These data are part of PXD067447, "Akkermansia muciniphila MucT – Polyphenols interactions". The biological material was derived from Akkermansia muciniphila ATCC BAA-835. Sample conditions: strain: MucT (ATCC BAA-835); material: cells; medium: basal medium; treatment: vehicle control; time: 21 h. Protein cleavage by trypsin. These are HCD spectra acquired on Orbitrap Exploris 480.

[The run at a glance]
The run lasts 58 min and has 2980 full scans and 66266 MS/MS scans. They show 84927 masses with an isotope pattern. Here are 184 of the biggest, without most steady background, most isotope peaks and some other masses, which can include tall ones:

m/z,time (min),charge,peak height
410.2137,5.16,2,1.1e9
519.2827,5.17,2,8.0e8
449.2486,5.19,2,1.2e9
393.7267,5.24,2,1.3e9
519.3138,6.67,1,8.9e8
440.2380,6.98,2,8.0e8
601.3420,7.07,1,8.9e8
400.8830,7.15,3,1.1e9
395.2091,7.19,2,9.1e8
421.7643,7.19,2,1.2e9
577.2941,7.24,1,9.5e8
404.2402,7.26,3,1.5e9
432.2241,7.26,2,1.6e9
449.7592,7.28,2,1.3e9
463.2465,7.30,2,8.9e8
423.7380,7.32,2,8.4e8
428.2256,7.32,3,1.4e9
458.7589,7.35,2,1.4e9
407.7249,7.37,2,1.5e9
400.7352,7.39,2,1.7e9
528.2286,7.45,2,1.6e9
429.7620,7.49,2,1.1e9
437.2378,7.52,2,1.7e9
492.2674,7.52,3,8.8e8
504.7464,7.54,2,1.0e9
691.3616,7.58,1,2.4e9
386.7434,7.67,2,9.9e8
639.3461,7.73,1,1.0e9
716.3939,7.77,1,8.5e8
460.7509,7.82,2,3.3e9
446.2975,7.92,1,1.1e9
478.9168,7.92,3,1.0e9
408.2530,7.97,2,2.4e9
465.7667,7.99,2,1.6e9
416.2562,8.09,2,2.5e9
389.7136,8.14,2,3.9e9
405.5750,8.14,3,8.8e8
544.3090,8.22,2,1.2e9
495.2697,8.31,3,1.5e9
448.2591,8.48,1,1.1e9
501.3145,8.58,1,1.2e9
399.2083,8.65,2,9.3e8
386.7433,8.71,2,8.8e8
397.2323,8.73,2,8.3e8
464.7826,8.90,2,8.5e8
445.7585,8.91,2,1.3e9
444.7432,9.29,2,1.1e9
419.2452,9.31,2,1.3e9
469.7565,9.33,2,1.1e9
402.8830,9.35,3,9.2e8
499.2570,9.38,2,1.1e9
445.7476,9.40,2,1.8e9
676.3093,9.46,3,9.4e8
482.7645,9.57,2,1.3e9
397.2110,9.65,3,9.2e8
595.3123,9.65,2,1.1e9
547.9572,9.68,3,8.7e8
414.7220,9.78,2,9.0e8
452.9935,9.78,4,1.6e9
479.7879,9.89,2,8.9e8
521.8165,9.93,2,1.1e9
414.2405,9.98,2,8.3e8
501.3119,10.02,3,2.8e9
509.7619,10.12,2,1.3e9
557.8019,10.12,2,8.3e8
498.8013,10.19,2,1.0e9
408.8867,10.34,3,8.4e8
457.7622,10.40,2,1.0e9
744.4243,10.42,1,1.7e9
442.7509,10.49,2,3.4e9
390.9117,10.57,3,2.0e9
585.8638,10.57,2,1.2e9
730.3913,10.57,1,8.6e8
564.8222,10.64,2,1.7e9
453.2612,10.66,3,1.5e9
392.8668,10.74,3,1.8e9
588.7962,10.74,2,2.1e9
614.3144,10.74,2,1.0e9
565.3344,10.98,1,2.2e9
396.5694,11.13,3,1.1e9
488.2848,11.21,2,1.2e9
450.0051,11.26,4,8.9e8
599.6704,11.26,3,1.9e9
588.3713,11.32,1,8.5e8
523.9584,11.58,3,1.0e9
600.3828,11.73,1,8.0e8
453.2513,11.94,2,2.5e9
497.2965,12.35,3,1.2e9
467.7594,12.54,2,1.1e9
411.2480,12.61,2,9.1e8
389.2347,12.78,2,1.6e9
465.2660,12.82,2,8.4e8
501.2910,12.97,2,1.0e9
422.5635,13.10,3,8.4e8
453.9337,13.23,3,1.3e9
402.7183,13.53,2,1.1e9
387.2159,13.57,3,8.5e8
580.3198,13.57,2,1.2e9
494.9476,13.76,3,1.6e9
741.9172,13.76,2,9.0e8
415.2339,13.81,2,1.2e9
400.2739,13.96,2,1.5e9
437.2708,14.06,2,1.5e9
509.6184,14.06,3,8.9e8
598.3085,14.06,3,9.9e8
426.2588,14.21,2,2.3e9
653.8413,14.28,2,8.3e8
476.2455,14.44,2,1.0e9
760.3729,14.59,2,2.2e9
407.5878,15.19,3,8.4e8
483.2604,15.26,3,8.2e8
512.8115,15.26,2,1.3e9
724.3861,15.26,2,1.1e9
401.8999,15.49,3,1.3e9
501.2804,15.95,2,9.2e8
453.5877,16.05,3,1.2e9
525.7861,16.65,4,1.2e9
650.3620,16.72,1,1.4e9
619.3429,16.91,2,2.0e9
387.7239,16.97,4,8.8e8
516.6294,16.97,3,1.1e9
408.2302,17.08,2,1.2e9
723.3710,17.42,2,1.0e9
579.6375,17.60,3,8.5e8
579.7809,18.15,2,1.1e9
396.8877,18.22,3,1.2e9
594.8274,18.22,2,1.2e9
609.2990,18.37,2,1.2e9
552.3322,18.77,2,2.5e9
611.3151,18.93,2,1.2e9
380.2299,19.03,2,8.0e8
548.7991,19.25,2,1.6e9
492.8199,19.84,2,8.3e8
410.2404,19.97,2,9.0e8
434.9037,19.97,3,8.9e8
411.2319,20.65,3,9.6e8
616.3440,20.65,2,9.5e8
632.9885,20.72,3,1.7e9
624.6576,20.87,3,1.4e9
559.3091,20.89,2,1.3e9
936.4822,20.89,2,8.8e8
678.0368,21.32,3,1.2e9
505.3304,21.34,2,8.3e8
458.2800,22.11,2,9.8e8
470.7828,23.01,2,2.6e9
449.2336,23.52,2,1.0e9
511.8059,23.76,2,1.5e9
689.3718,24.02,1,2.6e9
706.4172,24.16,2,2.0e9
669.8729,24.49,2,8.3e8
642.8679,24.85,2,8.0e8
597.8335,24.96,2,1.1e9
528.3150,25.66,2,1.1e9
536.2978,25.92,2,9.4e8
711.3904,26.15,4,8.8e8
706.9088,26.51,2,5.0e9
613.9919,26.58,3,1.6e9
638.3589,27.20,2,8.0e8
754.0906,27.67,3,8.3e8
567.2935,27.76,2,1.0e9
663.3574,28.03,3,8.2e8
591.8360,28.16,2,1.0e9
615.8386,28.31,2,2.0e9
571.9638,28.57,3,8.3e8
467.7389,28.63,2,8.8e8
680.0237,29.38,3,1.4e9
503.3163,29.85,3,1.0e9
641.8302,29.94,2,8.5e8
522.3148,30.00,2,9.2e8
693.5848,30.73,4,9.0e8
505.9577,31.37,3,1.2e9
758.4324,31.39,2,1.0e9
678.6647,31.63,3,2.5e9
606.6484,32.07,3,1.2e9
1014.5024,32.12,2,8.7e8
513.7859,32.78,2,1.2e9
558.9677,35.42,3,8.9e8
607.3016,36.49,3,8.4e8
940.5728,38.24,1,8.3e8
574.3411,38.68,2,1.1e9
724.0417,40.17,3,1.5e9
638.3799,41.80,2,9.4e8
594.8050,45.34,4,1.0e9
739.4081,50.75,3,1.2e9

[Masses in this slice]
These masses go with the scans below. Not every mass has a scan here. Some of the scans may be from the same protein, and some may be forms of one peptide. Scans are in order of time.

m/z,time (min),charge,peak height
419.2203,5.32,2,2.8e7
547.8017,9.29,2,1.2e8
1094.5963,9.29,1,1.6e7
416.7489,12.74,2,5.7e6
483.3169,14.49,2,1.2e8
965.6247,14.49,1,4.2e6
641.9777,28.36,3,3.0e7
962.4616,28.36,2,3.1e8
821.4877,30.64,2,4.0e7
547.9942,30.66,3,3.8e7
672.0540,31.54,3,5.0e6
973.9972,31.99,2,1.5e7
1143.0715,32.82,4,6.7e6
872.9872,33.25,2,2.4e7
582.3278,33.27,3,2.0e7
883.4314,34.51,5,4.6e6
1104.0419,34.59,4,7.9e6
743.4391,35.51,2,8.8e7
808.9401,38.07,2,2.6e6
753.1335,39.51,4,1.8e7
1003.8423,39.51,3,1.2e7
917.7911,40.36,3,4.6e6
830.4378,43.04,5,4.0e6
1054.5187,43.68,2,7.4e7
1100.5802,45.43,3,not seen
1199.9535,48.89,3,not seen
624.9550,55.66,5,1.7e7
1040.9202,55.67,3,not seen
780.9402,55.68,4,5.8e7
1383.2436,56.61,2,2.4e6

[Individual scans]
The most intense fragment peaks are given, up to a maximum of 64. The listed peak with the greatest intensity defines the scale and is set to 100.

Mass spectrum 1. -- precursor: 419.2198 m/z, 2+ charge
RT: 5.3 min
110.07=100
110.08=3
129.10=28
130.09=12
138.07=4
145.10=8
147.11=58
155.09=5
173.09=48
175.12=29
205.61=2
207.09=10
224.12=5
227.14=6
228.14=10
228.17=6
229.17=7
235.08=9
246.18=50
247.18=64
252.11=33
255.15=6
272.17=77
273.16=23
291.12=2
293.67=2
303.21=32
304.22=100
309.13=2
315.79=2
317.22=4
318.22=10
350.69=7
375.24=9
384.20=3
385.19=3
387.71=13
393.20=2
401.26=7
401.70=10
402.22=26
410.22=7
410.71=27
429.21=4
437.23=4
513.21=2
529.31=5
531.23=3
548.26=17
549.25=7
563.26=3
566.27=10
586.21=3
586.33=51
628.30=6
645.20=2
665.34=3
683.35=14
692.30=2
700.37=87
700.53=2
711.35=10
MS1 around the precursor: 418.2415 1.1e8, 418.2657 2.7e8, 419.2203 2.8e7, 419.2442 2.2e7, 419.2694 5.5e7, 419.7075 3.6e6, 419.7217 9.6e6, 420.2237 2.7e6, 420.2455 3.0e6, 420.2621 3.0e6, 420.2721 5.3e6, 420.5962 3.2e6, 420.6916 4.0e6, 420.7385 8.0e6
Top hit: HNGKEPR
P(correct): 99%
Interpreted peaks:
110.07: H immonium
175.12: y1
224.12: a2
235.08: b2-NH3
252.11: b2
255.15: y2-NH3
272.17: y2
291.12: b3-H2O
293.67: y5++
309.13: b3
350.69: y6++
410.22: precursor-H2O++
410.71: precursor-NH3++
429.21: internal-NGKE
437.23: b4
529.31: y4
548.26: b5-H2O
566.27: b5
586.33: y5
683.35: y6-NH3
700.37: y6

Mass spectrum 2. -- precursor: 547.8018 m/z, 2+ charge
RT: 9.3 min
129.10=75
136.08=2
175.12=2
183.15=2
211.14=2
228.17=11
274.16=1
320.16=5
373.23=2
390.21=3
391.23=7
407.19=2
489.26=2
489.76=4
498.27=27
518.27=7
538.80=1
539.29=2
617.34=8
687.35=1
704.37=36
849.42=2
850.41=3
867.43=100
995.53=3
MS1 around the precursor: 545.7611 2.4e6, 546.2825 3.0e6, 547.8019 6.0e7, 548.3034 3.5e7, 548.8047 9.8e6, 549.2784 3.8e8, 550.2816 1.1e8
Top hit: VKYSVQNTR
P(correct): 99%
Interpreted peaks:
136.08: Y immonium
175.12: y1
211.14: b2-NH3
228.17: b2
390.21: y3
391.23: b3
489.26: y8-H2O++
489.76: y8-NH3++
498.27: y8++
518.27: y4
538.80: precursor-H2O++
539.29: precursor-NH3++
617.34: y5
687.35: y6-NH3
704.37: y6
849.42: y7-H2O
850.41: y7-NH3
867.43: y7
995.53: y8

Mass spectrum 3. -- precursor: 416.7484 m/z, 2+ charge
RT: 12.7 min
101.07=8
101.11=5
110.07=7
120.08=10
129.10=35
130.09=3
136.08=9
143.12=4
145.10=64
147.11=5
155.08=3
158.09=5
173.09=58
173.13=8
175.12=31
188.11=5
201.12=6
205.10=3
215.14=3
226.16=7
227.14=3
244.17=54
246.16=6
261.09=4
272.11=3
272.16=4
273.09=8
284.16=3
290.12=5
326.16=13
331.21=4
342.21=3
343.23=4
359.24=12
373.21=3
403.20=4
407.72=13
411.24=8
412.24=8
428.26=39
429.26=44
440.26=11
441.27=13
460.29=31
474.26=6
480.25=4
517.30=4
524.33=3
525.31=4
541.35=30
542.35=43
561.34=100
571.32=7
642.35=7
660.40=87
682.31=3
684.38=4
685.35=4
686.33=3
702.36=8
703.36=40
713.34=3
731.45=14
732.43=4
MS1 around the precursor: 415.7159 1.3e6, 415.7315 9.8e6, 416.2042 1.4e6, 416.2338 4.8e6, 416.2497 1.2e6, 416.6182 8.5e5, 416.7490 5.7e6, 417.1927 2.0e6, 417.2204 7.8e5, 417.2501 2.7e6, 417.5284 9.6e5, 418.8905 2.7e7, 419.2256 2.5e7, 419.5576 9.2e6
Top hit: TAVTTLAR
P(correct): 99%
Interpreted peaks:
145.10: a2
155.08: b2-H2O
158.09: y1-NH3
173.09: b2
173.13: internal-VT-CO
175.12: y1
201.12: internal-VT
244.17: a3
246.16: y2
272.16: b3
342.21: y3-NH3
359.24: y3
460.29: y4
561.34: y5
660.40: y6
731.45: y7

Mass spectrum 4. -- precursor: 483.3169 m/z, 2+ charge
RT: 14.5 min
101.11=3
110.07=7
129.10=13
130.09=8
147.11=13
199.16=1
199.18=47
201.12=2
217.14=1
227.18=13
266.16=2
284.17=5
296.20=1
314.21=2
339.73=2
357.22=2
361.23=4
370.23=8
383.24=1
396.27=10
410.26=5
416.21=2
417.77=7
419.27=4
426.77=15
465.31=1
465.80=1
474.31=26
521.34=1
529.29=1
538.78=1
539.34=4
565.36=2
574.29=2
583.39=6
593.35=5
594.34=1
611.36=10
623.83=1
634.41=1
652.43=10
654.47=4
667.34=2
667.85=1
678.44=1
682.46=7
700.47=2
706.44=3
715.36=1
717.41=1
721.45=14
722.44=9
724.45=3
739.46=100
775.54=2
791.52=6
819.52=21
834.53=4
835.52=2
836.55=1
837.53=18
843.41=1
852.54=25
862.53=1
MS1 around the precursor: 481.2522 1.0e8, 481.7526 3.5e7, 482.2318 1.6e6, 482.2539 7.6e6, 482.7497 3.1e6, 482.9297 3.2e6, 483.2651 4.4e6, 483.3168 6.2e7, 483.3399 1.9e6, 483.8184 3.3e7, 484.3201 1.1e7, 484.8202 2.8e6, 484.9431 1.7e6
Top hit: LLSLRVHK
P(correct): 99%
Interpreted peaks:
101.11: K immonium
110.07: H immonium
129.10: y1-H2O
130.09: y1-NH3
147.11: y1
199.18: a2
201.12: internal-LS
227.18: b2
266.16: y2-H2O
284.17: y2
296.20: b3-H2O
314.21: b3
357.22: internal-SLR
361.23: y6-H2O++
370.23: y6++
383.24: y3
410.26: b7++
417.77: y7-H2O++
426.77: y7++
474.31: precursor-H2O++
539.34: y4
583.39: b5
652.43: y5
654.47: a6
682.46: b6
721.45: y6-H2O
722.44: y6-NH3
739.46: y6
791.52: a7
819.52: b7
834.53: y7-H2O
835.52: y7-NH3
852.54: y7

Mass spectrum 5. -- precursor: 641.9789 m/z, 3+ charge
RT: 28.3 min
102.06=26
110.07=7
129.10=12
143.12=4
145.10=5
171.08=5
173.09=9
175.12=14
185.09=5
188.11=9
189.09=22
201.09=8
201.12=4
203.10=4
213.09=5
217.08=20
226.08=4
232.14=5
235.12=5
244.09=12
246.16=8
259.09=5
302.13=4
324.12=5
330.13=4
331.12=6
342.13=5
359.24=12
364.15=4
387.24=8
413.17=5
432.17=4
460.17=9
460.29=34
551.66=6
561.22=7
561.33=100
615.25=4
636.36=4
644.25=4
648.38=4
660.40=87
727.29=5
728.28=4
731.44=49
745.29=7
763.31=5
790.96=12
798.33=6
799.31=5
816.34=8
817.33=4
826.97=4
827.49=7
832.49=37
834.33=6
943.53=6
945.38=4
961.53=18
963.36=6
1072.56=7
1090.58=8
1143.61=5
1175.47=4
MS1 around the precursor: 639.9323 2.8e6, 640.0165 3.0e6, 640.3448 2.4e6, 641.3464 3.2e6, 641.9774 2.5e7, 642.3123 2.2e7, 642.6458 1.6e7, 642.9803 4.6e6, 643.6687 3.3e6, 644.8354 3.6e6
Compared with scan 3, this peptide measures about 1091.43 Da heavier. Shared peaks include scan 3's y1, y2, y3, y4, y5, y6 and y7.
Top hit: SENETTTAEETAVTTLAR
P(correct): 99%
Interpreted peaks:
102.06: E immonium
145.10: internal-TA-CO
173.09: internal-TA
175.12: y1
185.09: internal-TT-H2O
189.09: a2
201.09: internal-AE
201.12: internal-VT
203.10: internal-TT
217.08: b2
226.08: internal-EN-H2O
244.09: internal-EN
246.16: y2
259.09: internal-EE
302.13: internal-TAE
330.13: internal-AEE
331.12: b3
359.24: y3
432.17: a4
460.17: b4
460.29: y4
561.22: b5
561.33: y5
644.25: b6-H2O
660.40: y6
731.44: y7
745.29: b7-H2O
763.31: b7
816.34: b8-H2O
832.49: y8
943.53: y9-H2O
945.38: b9-H2O
961.53: y9
1072.56: y10-H2O
1090.58: y10
1143.61: y11-H2O
1175.47: b11-H2O

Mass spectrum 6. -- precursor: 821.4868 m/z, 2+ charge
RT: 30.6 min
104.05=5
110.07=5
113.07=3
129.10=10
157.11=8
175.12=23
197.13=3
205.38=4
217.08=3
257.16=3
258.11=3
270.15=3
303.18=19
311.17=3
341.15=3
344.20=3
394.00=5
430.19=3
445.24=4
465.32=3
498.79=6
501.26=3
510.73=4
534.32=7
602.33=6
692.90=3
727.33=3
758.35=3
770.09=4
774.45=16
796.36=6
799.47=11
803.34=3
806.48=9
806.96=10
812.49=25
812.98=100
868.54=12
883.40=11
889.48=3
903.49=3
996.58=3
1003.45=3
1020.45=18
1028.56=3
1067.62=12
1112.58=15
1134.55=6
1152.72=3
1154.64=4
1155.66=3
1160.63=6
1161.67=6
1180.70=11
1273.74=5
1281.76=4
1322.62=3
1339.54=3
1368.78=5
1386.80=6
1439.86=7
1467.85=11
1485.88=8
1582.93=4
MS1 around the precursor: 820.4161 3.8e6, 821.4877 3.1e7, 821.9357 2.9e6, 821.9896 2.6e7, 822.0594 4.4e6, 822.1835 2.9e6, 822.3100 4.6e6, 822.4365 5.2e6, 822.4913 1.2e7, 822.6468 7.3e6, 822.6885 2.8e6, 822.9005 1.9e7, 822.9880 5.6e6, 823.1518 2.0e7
Top hit: RVLLGSLEGAAITSVR
P(correct): 99%
Interpreted peaks:
157.11: y1-H2O
175.12: y1
257.16: y2-NH3
258.11: internal-EGA
344.20: y3-NH3
445.24: y4-NH3
465.32: b4-NH3
498.79: b10++
534.32: b11++
774.45: y8
812.49: precursor-H2O++
812.98: precursor-NH3++
868.54: b8
903.49: y9
996.58: b10
1067.62: b11
1160.63: y12
1180.70: b12
1281.76: b13
1368.78: b14
1386.80: y14
1439.86: a15
1467.85: b15
1485.88: y15

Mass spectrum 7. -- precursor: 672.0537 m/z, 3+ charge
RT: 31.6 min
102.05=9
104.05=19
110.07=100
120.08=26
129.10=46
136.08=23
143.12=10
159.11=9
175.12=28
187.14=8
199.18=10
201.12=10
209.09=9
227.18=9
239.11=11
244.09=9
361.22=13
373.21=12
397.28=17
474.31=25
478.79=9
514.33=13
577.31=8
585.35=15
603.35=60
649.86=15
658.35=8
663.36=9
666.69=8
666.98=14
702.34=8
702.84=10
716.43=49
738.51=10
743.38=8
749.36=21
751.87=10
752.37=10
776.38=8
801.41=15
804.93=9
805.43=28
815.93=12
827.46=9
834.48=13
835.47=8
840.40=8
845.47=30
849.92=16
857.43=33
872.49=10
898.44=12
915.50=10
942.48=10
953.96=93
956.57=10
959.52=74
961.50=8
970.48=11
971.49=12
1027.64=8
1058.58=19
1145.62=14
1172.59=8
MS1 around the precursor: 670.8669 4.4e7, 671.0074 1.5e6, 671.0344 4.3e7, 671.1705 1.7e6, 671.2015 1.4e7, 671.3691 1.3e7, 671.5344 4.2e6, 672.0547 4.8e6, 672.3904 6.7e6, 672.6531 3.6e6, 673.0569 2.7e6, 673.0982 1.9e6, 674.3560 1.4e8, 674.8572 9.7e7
Top hit: LRKLLNMSVNEIELSVR
P(correct): 99%
Interpreted peaks:
102.05: E immonium
104.05: M immonium
175.12: y1
361.22: y3
474.31: y4
478.79: b8++
585.35: b10++
603.35: y5
649.86: b11++
716.43: y6
743.38: y13-H2O++
845.47: y7
942.48: y8-NH3
956.57: b8
959.52: y8
1058.58: y9
1145.62: y10

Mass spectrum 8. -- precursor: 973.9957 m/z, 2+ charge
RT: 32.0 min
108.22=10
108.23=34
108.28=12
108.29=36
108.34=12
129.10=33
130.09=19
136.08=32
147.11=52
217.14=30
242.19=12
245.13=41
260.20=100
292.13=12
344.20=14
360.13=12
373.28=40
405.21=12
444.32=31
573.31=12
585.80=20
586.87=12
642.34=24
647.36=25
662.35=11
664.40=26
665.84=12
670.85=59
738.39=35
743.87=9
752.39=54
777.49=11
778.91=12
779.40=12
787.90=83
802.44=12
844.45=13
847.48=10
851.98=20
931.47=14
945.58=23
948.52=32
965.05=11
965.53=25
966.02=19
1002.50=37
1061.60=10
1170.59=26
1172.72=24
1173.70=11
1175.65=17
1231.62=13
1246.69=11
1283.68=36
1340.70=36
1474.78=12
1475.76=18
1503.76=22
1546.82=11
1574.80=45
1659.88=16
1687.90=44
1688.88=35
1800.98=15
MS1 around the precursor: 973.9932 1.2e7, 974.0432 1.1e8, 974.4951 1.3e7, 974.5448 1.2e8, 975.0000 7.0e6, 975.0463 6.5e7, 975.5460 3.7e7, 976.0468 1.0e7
Top hit: AANCLNNANITTVGQLAMK
P(correct): 90%
Interpreted peaks:
129.10: y1-H2O
130.09: y1-NH3
147.11: y1
360.13: b4
573.31: y5-NH3
647.36: y6
847.48: y8
948.52: y9
1061.60: y10
1175.65: y11
1246.69: y12
1474.78: y14
Probable second peptide in the scan: MLVNTTDRAPALGYAILK, 2+, precursor 974.04. Ions: b2 245.13, y2 260.20, b3 344.20, y3 373.28, y4 444.32, y6 664.40, y7 777.49, b8 931.47, y9 945.58, b9 1002.50, b11 1170.59, y11 1172.72, b12 1283.68, b13 1340.70, b14 1503.76, b15 1574.80, b16 1687.90, b17 1800.98

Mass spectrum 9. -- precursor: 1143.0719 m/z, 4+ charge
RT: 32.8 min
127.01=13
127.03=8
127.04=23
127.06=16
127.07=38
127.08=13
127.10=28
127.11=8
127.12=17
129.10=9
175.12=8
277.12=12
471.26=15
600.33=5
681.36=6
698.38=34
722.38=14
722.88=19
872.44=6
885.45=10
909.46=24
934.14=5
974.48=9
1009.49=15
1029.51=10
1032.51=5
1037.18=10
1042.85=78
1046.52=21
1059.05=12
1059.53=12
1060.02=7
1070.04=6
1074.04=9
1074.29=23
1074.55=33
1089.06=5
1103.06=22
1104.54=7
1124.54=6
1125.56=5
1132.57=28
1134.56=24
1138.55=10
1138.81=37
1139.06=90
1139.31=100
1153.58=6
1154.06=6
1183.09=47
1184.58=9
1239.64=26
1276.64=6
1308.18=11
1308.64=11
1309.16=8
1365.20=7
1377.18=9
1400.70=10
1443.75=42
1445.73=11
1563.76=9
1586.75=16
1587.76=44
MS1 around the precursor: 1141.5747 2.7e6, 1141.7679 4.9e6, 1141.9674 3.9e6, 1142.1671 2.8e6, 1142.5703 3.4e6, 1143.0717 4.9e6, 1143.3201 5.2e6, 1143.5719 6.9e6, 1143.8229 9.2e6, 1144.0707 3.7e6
Top hit: FEVPSRLEKIEDPNDANHLTFVAEPFENGYGHTLGNSLRR
P(correct): 90%
Interpreted peaks:
175.12: y1
277.12: b2
722.38: b12++
722.88: y13++
872.44: y23+++
885.45: b15++
909.46: y16++
934.14: y25+++
1009.49: y18++
1042.85: y28+++
1046.52: b18++
1059.05: y19++
1074.04: y38++++
1074.29: y38++++ isotope
1074.55: y38++++ 2nd isotope
1103.06: b19++
1132.57: y20++
1138.55: precursor-H2O++++
1138.81: precursor-NH3++++
1139.06: precursor-NH3++++ isotope
1139.31: precursor-NH3++++ 2nd isotope
1153.58: b20++
1183.09: y21++
1239.64: y22++
1276.64: b22++
1308.18: y23++
1365.20: y24++
1400.70: y25++
1443.75: b12
1563.76: y28++

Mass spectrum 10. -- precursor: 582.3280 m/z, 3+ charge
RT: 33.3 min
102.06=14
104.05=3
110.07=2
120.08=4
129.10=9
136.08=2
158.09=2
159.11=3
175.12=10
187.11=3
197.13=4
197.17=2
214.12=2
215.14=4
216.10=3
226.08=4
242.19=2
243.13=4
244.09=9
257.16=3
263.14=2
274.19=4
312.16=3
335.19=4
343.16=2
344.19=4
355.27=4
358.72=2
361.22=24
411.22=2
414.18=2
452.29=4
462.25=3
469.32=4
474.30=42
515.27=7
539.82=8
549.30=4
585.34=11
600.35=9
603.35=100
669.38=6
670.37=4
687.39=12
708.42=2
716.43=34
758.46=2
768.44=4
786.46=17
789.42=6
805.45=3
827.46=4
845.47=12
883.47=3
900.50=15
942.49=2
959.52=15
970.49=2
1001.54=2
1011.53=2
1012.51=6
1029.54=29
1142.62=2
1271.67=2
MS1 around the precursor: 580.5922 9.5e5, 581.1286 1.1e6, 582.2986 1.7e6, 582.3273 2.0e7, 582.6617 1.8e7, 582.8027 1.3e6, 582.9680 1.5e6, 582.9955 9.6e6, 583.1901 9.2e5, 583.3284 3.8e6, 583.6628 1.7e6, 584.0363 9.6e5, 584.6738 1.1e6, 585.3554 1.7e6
Against scan 7, the neutral mass is about 269.18 Da lighter. Recurring here: that scan's y1, y3, y4, y5, y6, y7 and y8. Moved by the same mass, divided by the ion's charge: scan 7's b8 to 687.39 (b6 here), b8++ to 344.19 (b6++ here), b11++ to 515.27 (b9++ here).
Top hit: KLLNMSVNEIELSVR
P(correct): 99%
Interpreted peaks:
102.06: E immonium
104.05: M immonium
158.09: y1-NH3
159.11: internal-SV-CO
175.12: y1
187.11: internal-SV
214.12: internal-VN
215.14: internal-EI-CO
216.10: internal-NE-CO
226.08: internal-NE-H2O
242.19: b2
243.13: internal-EI
244.09: internal-NE
257.16: y2-NH3
274.19: y2
335.19: b6-H2O++
343.16: internal-VNE
344.19: b6++
355.27: b3
358.72: y6++
361.22: y3
452.29: b4-NH3
469.32: b4
474.30: y4
515.27: b9++
585.34: y5-H2O
600.35: b5
603.35: y5
669.38: b6-H2O
687.39: b6
716.43: y6
758.46: a7
768.44: b7-H2O
786.46: b7
827.46: y7-H2O
845.47: y7
883.47: b8-NH3
900.50: b8
942.49: y8-NH3
959.52: y8
1001.54: a9
1011.53: b9-H2O
1012.51: b9-NH3
1029.54: b9
1142.62: b10
1271.67: b11

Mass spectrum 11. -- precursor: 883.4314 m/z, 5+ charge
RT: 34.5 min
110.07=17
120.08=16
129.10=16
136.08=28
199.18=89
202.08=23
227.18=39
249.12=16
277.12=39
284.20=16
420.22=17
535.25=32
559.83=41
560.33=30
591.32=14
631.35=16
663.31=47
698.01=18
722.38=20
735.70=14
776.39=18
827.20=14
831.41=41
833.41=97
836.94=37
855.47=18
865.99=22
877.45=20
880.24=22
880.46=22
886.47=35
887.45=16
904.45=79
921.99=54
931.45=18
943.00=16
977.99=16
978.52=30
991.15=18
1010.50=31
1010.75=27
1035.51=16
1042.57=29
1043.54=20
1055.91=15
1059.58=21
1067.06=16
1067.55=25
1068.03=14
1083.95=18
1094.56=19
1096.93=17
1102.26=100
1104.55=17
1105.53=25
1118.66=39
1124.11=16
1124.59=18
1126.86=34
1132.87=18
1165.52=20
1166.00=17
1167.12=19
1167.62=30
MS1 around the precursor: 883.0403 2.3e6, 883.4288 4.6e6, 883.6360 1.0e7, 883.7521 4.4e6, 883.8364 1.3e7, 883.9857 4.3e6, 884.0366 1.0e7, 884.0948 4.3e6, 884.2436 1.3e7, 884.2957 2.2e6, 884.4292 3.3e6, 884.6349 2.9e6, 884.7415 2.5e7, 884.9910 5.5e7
Relative to scan 9, the neutral mass is about 156.14 Da lighter. Shared peaks include scan 9's b2 and b12++. Shifted by that mass, divided by the ion's charge: scan 9's y18++ to 931.45 (y17++ here).
Top hit: FEVPSRLEKIEDPNDANHLTFVAEPFENGYGHTLGNSLR
P(correct): 60%
Interpreted peaks:
110.07: H immonium
120.08: F immonium
136.08: Y immonium
249.12: a2
277.12: b2
698.01: b18+++
722.38: b12++
735.70: b19+++
831.41: y15++
880.46: y8-NH3
931.45: y17++
977.99: b17++

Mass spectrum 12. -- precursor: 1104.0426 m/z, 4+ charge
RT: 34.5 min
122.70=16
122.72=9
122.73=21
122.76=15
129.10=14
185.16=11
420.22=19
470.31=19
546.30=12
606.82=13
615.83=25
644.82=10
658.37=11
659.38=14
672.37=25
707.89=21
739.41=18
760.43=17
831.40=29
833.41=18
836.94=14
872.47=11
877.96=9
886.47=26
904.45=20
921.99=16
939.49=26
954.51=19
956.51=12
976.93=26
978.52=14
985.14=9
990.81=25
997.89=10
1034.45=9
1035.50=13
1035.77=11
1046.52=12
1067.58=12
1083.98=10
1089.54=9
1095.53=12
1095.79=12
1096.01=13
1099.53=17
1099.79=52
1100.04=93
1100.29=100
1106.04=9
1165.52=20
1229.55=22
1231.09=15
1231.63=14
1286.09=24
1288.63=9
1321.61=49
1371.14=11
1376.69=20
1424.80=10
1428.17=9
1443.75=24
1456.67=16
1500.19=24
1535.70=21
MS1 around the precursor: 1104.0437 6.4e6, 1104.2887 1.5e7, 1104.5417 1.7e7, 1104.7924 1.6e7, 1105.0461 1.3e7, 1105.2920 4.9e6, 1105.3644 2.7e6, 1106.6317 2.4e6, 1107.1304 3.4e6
Relative to scan 9, the neutral mass is about 156.12 Da lighter. Recurring here: that scan's b12 and b18++. Moved by the same mass, divided by the ion's charge: that scan's y13++ to 644.82 (y12++ here), y16++ to 831.40 (y15++ here), y28+++ to 990.81 (y27+++ here).
Top hit: FEVPSRLEKIEDPNDANHLTFVAEPFENGYGHTLGNSLR
P(correct): 60%
Interpreted peaks:
546.30: y5
644.82: y12++
659.38: y6
760.43: y7
831.40: y15++
954.51: y9
990.81: y27+++
1046.52: b18++
1099.53: b29+++
1099.79: precursor-NH3++++
1100.04: precursor-NH3++++ isotope
1100.29: precursor-NH3++++ 2nd isotope
1288.63: y12
1376.69: b24++
1428.17: y26-H2O++
1443.75: b12

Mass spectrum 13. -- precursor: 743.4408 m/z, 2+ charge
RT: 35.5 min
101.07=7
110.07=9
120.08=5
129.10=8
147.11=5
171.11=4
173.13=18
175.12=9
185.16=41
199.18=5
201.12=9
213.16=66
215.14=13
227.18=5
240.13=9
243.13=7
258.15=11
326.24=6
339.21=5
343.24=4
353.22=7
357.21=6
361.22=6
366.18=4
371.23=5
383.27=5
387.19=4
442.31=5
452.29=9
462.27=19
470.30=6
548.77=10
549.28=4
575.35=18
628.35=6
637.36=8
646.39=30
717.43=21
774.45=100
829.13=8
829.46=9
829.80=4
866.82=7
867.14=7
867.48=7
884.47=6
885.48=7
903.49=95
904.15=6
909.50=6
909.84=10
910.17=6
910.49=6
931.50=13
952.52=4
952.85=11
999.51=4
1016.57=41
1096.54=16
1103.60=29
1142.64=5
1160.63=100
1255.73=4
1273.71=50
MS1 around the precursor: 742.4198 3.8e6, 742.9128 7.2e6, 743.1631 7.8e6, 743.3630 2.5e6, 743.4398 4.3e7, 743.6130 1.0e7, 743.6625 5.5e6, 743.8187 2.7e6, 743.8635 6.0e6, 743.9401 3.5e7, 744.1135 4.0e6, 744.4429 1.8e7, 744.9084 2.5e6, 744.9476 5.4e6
Relative to scan 6, the neutral mass is about 156.09 Da lighter. Recurring here: scan 6's y1, y8, y9 and y12.
Top hit: VLLGSLEGAAITSVR
P(correct): 99%
Interpreted peaks:
171.11: internal-LG
173.13: internal-SL-CO
175.12: y1
185.16: a2
199.18: internal-LL-CO
201.12: internal-SL
213.16: b2
215.14: internal-IT
227.18: internal-LL
240.13: internal-LGS-H2O
243.13: internal-LE
258.15: internal-LGS
326.24: b3
357.21: internal-AAIT
361.22: y3
383.27: b4
387.19: internal-GSLE
452.29: b5-H2O
462.27: y4
470.30: b5
575.35: y5
628.35: y13-H2O++
637.36: y13++
646.39: y6
717.43: y7
774.45: y8
885.48: y9-H2O
903.49: y9
1016.57: y10
1103.60: y11
1160.63: y12
1273.71: y13

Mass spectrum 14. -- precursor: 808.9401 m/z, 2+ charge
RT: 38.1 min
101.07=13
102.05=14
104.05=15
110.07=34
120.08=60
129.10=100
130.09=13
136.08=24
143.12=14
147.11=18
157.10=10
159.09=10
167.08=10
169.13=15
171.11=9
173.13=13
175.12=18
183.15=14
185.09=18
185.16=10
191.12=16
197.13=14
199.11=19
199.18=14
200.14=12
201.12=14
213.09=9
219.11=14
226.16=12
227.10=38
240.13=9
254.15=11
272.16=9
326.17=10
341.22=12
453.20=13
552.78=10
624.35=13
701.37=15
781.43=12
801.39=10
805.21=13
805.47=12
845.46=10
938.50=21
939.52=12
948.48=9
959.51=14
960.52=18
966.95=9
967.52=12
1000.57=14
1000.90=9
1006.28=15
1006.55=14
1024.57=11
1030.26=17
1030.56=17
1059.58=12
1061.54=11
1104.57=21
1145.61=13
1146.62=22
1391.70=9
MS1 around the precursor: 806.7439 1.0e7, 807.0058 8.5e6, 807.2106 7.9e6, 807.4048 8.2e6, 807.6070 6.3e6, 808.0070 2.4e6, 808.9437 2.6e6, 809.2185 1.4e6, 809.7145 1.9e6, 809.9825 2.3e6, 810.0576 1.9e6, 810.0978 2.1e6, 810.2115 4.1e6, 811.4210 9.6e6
Compared with scan 10, the neutral mass is about 128.10 Da lighter. Shared peaks include that scan's y1, y7 and y8. Shifted by that mass: scan 10's b4 to 341.22 (b3 here).
Top hit: LLNMSVNEIELSVR
P(correct): 90%
Interpreted peaks:
102.05: E immonium
104.05: M immonium
175.12: y1
199.18: a2
341.22: b3
845.46: y7
959.51: y8
1145.61: y10

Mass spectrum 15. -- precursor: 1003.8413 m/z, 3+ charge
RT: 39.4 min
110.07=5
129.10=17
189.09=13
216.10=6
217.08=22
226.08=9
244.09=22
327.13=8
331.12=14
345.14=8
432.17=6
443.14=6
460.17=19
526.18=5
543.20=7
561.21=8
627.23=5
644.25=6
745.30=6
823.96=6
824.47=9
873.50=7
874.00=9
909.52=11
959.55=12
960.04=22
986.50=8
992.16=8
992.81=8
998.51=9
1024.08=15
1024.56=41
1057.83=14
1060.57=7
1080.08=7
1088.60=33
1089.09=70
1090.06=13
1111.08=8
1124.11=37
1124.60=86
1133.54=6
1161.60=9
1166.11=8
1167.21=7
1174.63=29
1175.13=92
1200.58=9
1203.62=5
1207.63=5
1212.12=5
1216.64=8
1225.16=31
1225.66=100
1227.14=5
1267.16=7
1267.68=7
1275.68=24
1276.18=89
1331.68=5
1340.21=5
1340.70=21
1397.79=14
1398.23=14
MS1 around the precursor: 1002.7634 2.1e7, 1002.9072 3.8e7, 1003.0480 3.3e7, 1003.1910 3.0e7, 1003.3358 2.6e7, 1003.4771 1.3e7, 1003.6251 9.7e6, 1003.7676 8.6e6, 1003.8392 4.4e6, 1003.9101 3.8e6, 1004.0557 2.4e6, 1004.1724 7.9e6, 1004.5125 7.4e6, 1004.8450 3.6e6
Relative to scan 5, this peptide measures about 1085.59 Da heavier. The peaks in common include that scan's b2, b3, b4 and b5.
Top hit: SENETTTAEETAVTTLARFEVPSRLEK
P(correct): 90%
Interpreted peaks:
129.10: y1-H2O
189.09: a2
217.08: b2
327.13: internal-NET-H2O
331.12: b3
345.14: internal-NET
443.14: b4-NH3
460.17: b4
543.20: b5-H2O
561.21: b5
644.25: b6-H2O
745.30: b7-H2O
823.96: y14++
824.47: y14++ isotope
873.50: y15++
874.00: y15++ isotope
959.55: y17++
960.04: y17++ isotope
1024.08: y18++
1080.08: y19-NH3++
1088.60: y19++
1124.11: y20++
1166.11: y21-NH3++
1174.63: y21++
1216.64: y22-NH3++
1225.16: y22++
1267.16: y23-NH3++
1275.68: y23++
1331.68: y24-NH3++
1340.21: y24++

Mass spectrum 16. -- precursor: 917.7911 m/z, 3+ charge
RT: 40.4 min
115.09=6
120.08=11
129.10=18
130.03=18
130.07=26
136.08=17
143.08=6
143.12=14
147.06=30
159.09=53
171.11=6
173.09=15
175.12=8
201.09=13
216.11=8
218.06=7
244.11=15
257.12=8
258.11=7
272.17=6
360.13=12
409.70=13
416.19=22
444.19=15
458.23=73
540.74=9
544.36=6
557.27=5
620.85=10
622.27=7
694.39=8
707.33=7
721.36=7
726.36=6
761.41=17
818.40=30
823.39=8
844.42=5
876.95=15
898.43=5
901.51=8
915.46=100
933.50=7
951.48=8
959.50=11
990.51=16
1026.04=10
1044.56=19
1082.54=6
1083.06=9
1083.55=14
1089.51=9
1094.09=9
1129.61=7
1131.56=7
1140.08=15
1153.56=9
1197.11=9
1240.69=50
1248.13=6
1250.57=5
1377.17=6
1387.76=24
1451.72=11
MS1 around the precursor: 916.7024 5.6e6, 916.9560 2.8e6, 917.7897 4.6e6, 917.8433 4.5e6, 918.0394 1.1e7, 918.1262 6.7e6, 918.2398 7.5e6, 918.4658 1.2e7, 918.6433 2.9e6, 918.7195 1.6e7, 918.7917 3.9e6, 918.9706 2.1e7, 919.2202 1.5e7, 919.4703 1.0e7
Relative to scan 8, this peptide measures about 804.37 Da heavier. Shared peaks include that scan's b4. Moved by the same mass: that scan's y1 to 951.48 (y8 here), y6 to 1451.72 (y13 here).
Top hit: AANCLNNANITTVGQLAMKSESEMLK
P(correct): 99%
Interpreted peaks:
115.09: a2
129.10: y1-H2O
143.08: b2
257.12: b3
360.13: b4
726.36: y13++
823.39: y7
876.95: y16++
933.50: y17++
951.48: y8
990.51: y18++
1026.04: y19++
1082.54: y9
1083.06: y20++
1131.56: y21-NH3++
1140.08: y21++
1153.56: y10
1248.13: y23++
1451.72: y13

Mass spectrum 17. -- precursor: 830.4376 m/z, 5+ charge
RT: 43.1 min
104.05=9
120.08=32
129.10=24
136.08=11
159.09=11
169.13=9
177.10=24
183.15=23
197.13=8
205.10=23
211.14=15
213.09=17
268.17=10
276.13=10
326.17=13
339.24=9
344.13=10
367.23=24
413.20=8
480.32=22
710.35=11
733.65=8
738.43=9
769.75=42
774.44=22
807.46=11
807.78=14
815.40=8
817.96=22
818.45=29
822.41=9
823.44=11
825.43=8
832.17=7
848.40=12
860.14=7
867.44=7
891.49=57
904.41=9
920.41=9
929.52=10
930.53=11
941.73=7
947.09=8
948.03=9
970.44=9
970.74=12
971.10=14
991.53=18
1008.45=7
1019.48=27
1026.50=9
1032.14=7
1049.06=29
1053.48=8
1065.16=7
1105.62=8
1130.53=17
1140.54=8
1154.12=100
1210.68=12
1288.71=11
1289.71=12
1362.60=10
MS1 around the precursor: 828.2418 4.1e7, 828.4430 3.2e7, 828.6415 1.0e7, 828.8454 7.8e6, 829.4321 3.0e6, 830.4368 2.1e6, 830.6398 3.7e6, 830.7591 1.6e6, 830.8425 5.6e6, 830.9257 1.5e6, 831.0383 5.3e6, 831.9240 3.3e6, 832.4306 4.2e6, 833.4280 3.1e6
Top hit: GFATGDENKVPDMPIGVIPIDSIFSPVTRVKYSVQNTR
P(correct): 90%
Interpreted peaks:
104.05: M immonium
120.08: F immonium
136.08: Y immonium
169.13: internal-VP-CO
177.10: a2
183.15: internal-PI-CO
197.13: internal-VP
205.10: b2
211.14: internal-PI
213.09: internal-PD
268.17: internal-PIG
276.13: b3
326.17: internal-PID
344.13: internal-PDM
367.23: internal-PIGV
413.20: internal-PIDS
480.32: internal-PIGVI
769.75: y20+++
774.44: y13++
807.46: y21+++
815.40: b16++
817.96: y14++
818.45: y14++ isotope
867.44: y7
891.49: y15++
920.41: b9
929.52: y25+++
948.03: y16++
991.53: y17++
1019.48: b10
1049.06: y18++
1105.62: y19++
1154.12: y20++
1210.68: y21++
1288.71: y23++
1362.60: b13

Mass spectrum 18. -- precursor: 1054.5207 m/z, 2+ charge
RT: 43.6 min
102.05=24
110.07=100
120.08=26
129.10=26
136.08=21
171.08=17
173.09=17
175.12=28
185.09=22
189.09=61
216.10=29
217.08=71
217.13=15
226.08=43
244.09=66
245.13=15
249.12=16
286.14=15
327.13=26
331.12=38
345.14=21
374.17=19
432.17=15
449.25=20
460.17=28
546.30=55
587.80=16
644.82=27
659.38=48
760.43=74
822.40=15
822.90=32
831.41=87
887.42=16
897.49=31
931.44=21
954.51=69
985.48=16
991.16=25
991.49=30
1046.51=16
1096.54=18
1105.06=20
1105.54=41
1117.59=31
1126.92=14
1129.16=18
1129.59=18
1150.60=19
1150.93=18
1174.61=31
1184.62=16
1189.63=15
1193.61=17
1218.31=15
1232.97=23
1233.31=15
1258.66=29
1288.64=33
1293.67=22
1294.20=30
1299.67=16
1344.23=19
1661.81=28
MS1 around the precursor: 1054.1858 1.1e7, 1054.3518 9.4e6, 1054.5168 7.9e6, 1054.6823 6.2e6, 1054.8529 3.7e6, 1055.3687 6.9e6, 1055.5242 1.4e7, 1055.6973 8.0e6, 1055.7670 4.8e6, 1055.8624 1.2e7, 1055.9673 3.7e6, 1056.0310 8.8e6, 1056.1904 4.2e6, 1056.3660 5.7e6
Top hit: FVAEPFENGYGHTLGNSLR
P(correct): 99%
Interpreted peaks:
102.05: E immonium
110.07: H immonium
120.08: F immonium
136.08: Y immonium
175.12: y1
216.10: internal-EN-CO
217.13: internal-PF-CO
226.08: internal-EN-H2O
244.09: internal-EN
245.13: internal-PF
374.17: internal-EPF
546.30: y5
587.80: y11++
644.82: y12++
659.38: y6
760.43: y7
822.40: y15-H2O++
822.90: y15-NH3++
831.41: y15++
887.42: y16-NH3++
897.49: y8
931.44: y17++
954.51: y9
1117.59: y10
1174.61: y11
1288.64: y12
1661.81: y15

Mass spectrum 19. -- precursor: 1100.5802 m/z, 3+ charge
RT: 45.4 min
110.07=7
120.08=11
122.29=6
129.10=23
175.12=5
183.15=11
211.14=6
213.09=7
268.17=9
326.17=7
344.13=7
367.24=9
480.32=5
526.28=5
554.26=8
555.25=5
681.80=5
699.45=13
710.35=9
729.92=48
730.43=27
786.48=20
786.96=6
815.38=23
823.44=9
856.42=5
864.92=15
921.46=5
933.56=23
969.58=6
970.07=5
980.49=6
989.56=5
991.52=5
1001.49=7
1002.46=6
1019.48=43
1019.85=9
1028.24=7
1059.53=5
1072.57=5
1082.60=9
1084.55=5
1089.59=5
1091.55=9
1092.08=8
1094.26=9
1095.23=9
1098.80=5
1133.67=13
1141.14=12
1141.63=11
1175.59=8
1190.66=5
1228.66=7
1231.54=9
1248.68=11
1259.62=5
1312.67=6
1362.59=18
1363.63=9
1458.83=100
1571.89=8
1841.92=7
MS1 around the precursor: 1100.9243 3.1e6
Against scan 17, the neutral mass is about 848.43 Da lighter. The peaks in common include scan 17's b10, b13 and b16++. Moved by the same mass, divided by the ion's charge: that scan's y20++ to 729.92 (y13++ here).
Top hit: GFATGDENKVPDMPIGVIPIDSIFSPVTRVK
P(correct): 90%
Interpreted peaks:
120.08: F immonium
129.10: y1-H2O
183.15: internal-PI-CO
211.14: internal-PI
213.09: internal-PD
268.17: internal-PIG
326.17: internal-PID
344.13: internal-PDM
480.32: internal-PIGVI
554.26: internal-PDMPI
681.80: b13++
699.45: y6
729.92: y13++
786.48: y7
815.38: b16++
864.92: b17++
921.46: b18++
933.56: y8
969.58: y18++
1002.46: b10-NH3
1019.48: b10
1133.67: y10
1141.14: y21++
1175.59: b23-NH3++
1190.66: y22++
1231.54: b12
1248.68: y11
1362.59: b13
1458.83: y13
1571.89: y14
1841.92: b18

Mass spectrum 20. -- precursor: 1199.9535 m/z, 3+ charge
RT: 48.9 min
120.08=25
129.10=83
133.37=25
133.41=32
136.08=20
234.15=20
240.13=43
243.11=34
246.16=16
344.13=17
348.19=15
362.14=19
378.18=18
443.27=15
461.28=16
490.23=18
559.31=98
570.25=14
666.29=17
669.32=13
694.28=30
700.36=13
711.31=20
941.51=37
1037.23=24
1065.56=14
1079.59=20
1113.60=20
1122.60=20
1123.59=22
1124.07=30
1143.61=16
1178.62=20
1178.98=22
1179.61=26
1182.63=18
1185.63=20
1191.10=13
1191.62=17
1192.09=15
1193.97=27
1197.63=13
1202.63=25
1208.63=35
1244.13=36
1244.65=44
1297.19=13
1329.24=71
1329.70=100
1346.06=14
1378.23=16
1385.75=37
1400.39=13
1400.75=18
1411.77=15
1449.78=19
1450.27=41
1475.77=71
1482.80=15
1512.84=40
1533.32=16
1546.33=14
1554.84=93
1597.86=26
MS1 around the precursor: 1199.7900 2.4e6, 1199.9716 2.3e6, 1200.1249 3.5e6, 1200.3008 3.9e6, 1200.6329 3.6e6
Top hit: none found

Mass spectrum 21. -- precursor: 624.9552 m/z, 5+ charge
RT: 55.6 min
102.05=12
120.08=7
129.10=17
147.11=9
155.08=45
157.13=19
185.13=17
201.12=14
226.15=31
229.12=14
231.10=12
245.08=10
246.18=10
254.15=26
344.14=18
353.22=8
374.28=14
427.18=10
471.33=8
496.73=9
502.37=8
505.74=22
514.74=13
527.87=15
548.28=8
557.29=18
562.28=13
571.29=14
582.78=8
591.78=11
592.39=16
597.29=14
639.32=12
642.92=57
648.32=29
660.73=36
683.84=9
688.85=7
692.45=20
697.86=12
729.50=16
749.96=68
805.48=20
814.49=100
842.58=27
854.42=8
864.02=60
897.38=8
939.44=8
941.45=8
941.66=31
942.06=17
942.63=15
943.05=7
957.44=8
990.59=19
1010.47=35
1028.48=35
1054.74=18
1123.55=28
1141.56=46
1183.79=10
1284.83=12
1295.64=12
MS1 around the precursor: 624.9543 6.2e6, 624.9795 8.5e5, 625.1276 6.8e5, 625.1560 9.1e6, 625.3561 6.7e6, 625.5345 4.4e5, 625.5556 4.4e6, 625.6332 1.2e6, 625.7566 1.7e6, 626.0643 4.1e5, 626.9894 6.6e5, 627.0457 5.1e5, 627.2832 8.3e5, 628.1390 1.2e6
Top hit: IAGAQHEFSSLPGVVEDVTEIVLNLKKVK
P(correct): 99%
Interpreted peaks:
102.05: E immonium
120.08: F immonium
129.10: y1-H2O
147.11: y1
155.08: internal-PG
157.13: a2
185.13: b2
201.12: internal-SL
229.12: internal-VE
231.10: internal-TE
245.08: internal-ED
246.18: y2
254.15: internal-PGV
353.22: internal-PGVV
374.28: y3
471.33: y8++
502.37: y4
505.74: b10-H2O++
514.74: b10++
527.87: y9++
562.28: b11-H2O++
571.29: b11++
592.39: y10++
597.29: internal-PGVVED
639.32: b13-H2O++
642.92: y11++
648.32: b13++
660.73: y18+++
688.85: b14-H2O++
692.45: y12++
697.86: b14++
729.50: y6
749.96: y13++
814.49: y14++
842.58: y7
854.42: b8
864.02: y15++
941.45: b9
941.66: y8
942.06: y17++
990.59: y18++
1010.47: b10-H2O
1028.48: b10
1054.74: y9
1123.55: b11-H2O
1141.56: b11
1183.79: y10
1284.83: y11
1295.64: b13

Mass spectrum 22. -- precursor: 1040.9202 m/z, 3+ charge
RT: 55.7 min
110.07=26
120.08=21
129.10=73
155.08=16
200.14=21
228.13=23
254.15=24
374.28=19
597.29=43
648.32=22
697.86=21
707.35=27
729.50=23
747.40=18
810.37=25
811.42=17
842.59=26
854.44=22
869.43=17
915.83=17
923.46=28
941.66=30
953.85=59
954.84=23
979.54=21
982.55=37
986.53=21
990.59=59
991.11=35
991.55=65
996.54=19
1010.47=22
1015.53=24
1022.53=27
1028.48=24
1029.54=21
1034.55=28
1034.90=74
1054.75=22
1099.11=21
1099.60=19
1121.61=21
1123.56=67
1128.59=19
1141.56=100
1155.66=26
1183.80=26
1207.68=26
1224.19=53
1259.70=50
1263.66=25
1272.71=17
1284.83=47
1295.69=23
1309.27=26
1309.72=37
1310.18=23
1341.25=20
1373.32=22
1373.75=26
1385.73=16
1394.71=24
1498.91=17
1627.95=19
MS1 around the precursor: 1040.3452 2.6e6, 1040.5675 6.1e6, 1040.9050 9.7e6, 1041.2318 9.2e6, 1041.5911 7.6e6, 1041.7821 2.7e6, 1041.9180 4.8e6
The same neutral mass as scan 21, at another charge and at about the same time. The peaks in common include scan 21's y3, y6, y7, y8, y9, y10, y11 and y18++.
Top hit: IAGAQHEFSSLPGVVEDVTEIVLNLKKVK
P(correct): 99%
Interpreted peaks:
110.07: H immonium
120.08: F immonium
129.10: y1-H2O
155.08: internal-PG
200.14: internal-LN-CO
228.13: internal-LN
254.15: internal-PGV
374.28: y3
597.29: internal-PGVVED
648.32: b13++
697.86: b14++
707.35: b7
729.50: y6
747.40: b15++
842.59: y7
869.43: b17++
941.66: y8
979.54: y27+++
990.59: y18++
1010.47: b10-H2O
1028.48: b10
1034.90: precursor-H2O+++
1054.75: y9
1123.56: b11-H2O
1141.56: b11
1183.80: y10
1207.68: y22++
1284.83: y11
1310.18: b25++
1394.71: b14
1498.91: y13
1627.95: y14

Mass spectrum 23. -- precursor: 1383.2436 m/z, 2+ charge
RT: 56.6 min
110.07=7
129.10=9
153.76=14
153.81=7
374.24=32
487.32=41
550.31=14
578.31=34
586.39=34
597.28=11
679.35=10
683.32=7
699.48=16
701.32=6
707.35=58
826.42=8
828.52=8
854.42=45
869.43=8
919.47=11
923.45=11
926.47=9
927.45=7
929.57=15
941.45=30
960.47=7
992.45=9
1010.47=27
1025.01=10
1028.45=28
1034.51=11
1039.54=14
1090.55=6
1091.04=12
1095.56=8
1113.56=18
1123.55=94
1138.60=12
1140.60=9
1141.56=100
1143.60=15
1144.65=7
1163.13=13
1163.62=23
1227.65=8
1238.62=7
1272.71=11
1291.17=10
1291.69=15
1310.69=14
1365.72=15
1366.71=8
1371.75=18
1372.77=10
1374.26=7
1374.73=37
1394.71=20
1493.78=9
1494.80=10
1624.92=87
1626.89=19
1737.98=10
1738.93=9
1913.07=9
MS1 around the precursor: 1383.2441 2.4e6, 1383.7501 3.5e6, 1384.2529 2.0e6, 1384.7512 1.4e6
Against scan 22, the neutral mass is about 355.27 Da lighter. The peaks in common include that scan's b7, b11, b14 and b17++. Moved by the same mass: that scan's y6 to 374.24 (y3 here), y7 to 487.32 (y4 here), y8 to 586.39 (y5 here), y9 to 699.48 (y6 here), y10 to 828.52 (y7 here).
Top hit: IAGAQHEFSSLPGVVEDVTEIVLNLK
P(correct): 99%
Interpreted peaks:
110.07: H immonium
129.10: y1-H2O
374.24: y3
487.32: y4
550.31: a6
578.31: b6
586.39: y5
679.35: a7
699.48: y6
707.35: b7
826.42: a8
828.52: y7
854.42: b8
869.43: b17++
929.57: y8
941.45: b9
960.47: b19-H2O++
1010.47: b10-H2O
1025.01: b20-H2O++
1090.55: b21++
1123.55: b11-H2O
1141.56: b11
1163.13: y21++
1163.62: y21++ isotope
1238.62: b12
1272.71: y11
1291.17: y24++
1366.71: a14
1374.73: precursor-NH3++
1394.71: b14
1493.78: b15
1624.92: y15

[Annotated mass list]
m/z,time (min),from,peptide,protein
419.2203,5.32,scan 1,HNGKEPR,rpoA
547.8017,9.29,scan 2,VKYSVQNTR,rpoA
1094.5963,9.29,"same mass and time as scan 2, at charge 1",VKYSVQNTR,rpoA
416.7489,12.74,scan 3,TAVTTLAR,rpoA
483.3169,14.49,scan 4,LLSLRVHK,rpoA
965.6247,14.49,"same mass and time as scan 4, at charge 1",LLSLRVHK,rpoA
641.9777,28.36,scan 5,SENETTTAEETAVTTLAR,rpoA
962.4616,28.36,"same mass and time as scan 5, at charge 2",SENETTTAEETAVTTLAR,rpoA
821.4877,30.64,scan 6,RVLLGSLEGAAITSVR,rpoA
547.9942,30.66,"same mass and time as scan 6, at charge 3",RVLLGSLEGAAITSVR,rpoA
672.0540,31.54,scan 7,LRKLLNMSVNEIELSVR,rpoA
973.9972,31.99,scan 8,AANCLNNANITTVGQLAMK,rpoA
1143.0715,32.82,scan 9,FEVPSRLEKIEDPNDANHLTFVAEPFENGYGHTLGNSLRR,rpoA
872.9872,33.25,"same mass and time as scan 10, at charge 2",KLLNMSVNEIELSVR,rpoA
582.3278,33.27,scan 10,KLLNMSVNEIELSVR,rpoA
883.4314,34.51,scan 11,FEVPSRLEKIEDPNDANHLTFVAEPFENGYGHTLGNSLR (uncertain),"rpoA, if the peptide is right"
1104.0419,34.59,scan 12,FEVPSRLEKIEDPNDANHLTFVAEPFENGYGHTLGNSLR (uncertain),"rpoA, if the peptide is right"
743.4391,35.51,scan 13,VLLGSLEGAAITSVR,rpoA
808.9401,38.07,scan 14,LLNMSVNEIELSVR,rpoA
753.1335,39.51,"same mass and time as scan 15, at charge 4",SENETTTAEETAVTTLARFEVPSRLEK,rpoA
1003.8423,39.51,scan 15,SENETTTAEETAVTTLARFEVPSRLEK,rpoA
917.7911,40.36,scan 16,AANCLNNANITTVGQLAMKSESEMLK,rpoA
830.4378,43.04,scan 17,GFATGDENKVPDMPIGVIPIDSIFSPVTRVKYSVQNTR,rpoA
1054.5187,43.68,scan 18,FVAEPFENGYGHTLGNSLR,rpoA
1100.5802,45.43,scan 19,GFATGDENKVPDMPIGVIPIDSIFSPVTRVK,rpoA
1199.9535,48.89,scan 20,unassigned,-
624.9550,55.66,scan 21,IAGAQHEFSSLPGVVEDVTEIVLNLKKVK,rpoA
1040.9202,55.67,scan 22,IAGAQHEFSSLPGVVEDVTEIVLNLKKVK,rpoA
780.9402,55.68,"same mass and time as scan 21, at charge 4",IAGAQHEFSSLPGVVEDVTEIVLNLKKVK,rpoA
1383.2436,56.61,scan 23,IAGAQHEFSSLPGVVEDVTEIVLNLK,rpoA

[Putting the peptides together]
- Scans 1, 2, 3, 4, 5, 6, 7, 8, 9, 10, 13, 14, 15, 16, 17, 18, 19, 21, 22 and 23: 19 peptides of DNA-directed RNA polymerase subunit alpha (rpoA, B2UL53). These scans cover residues 2-103, 106-120, 164-201 and 266-308 of its 374 residues. Scans 11 and 12 may belong here too.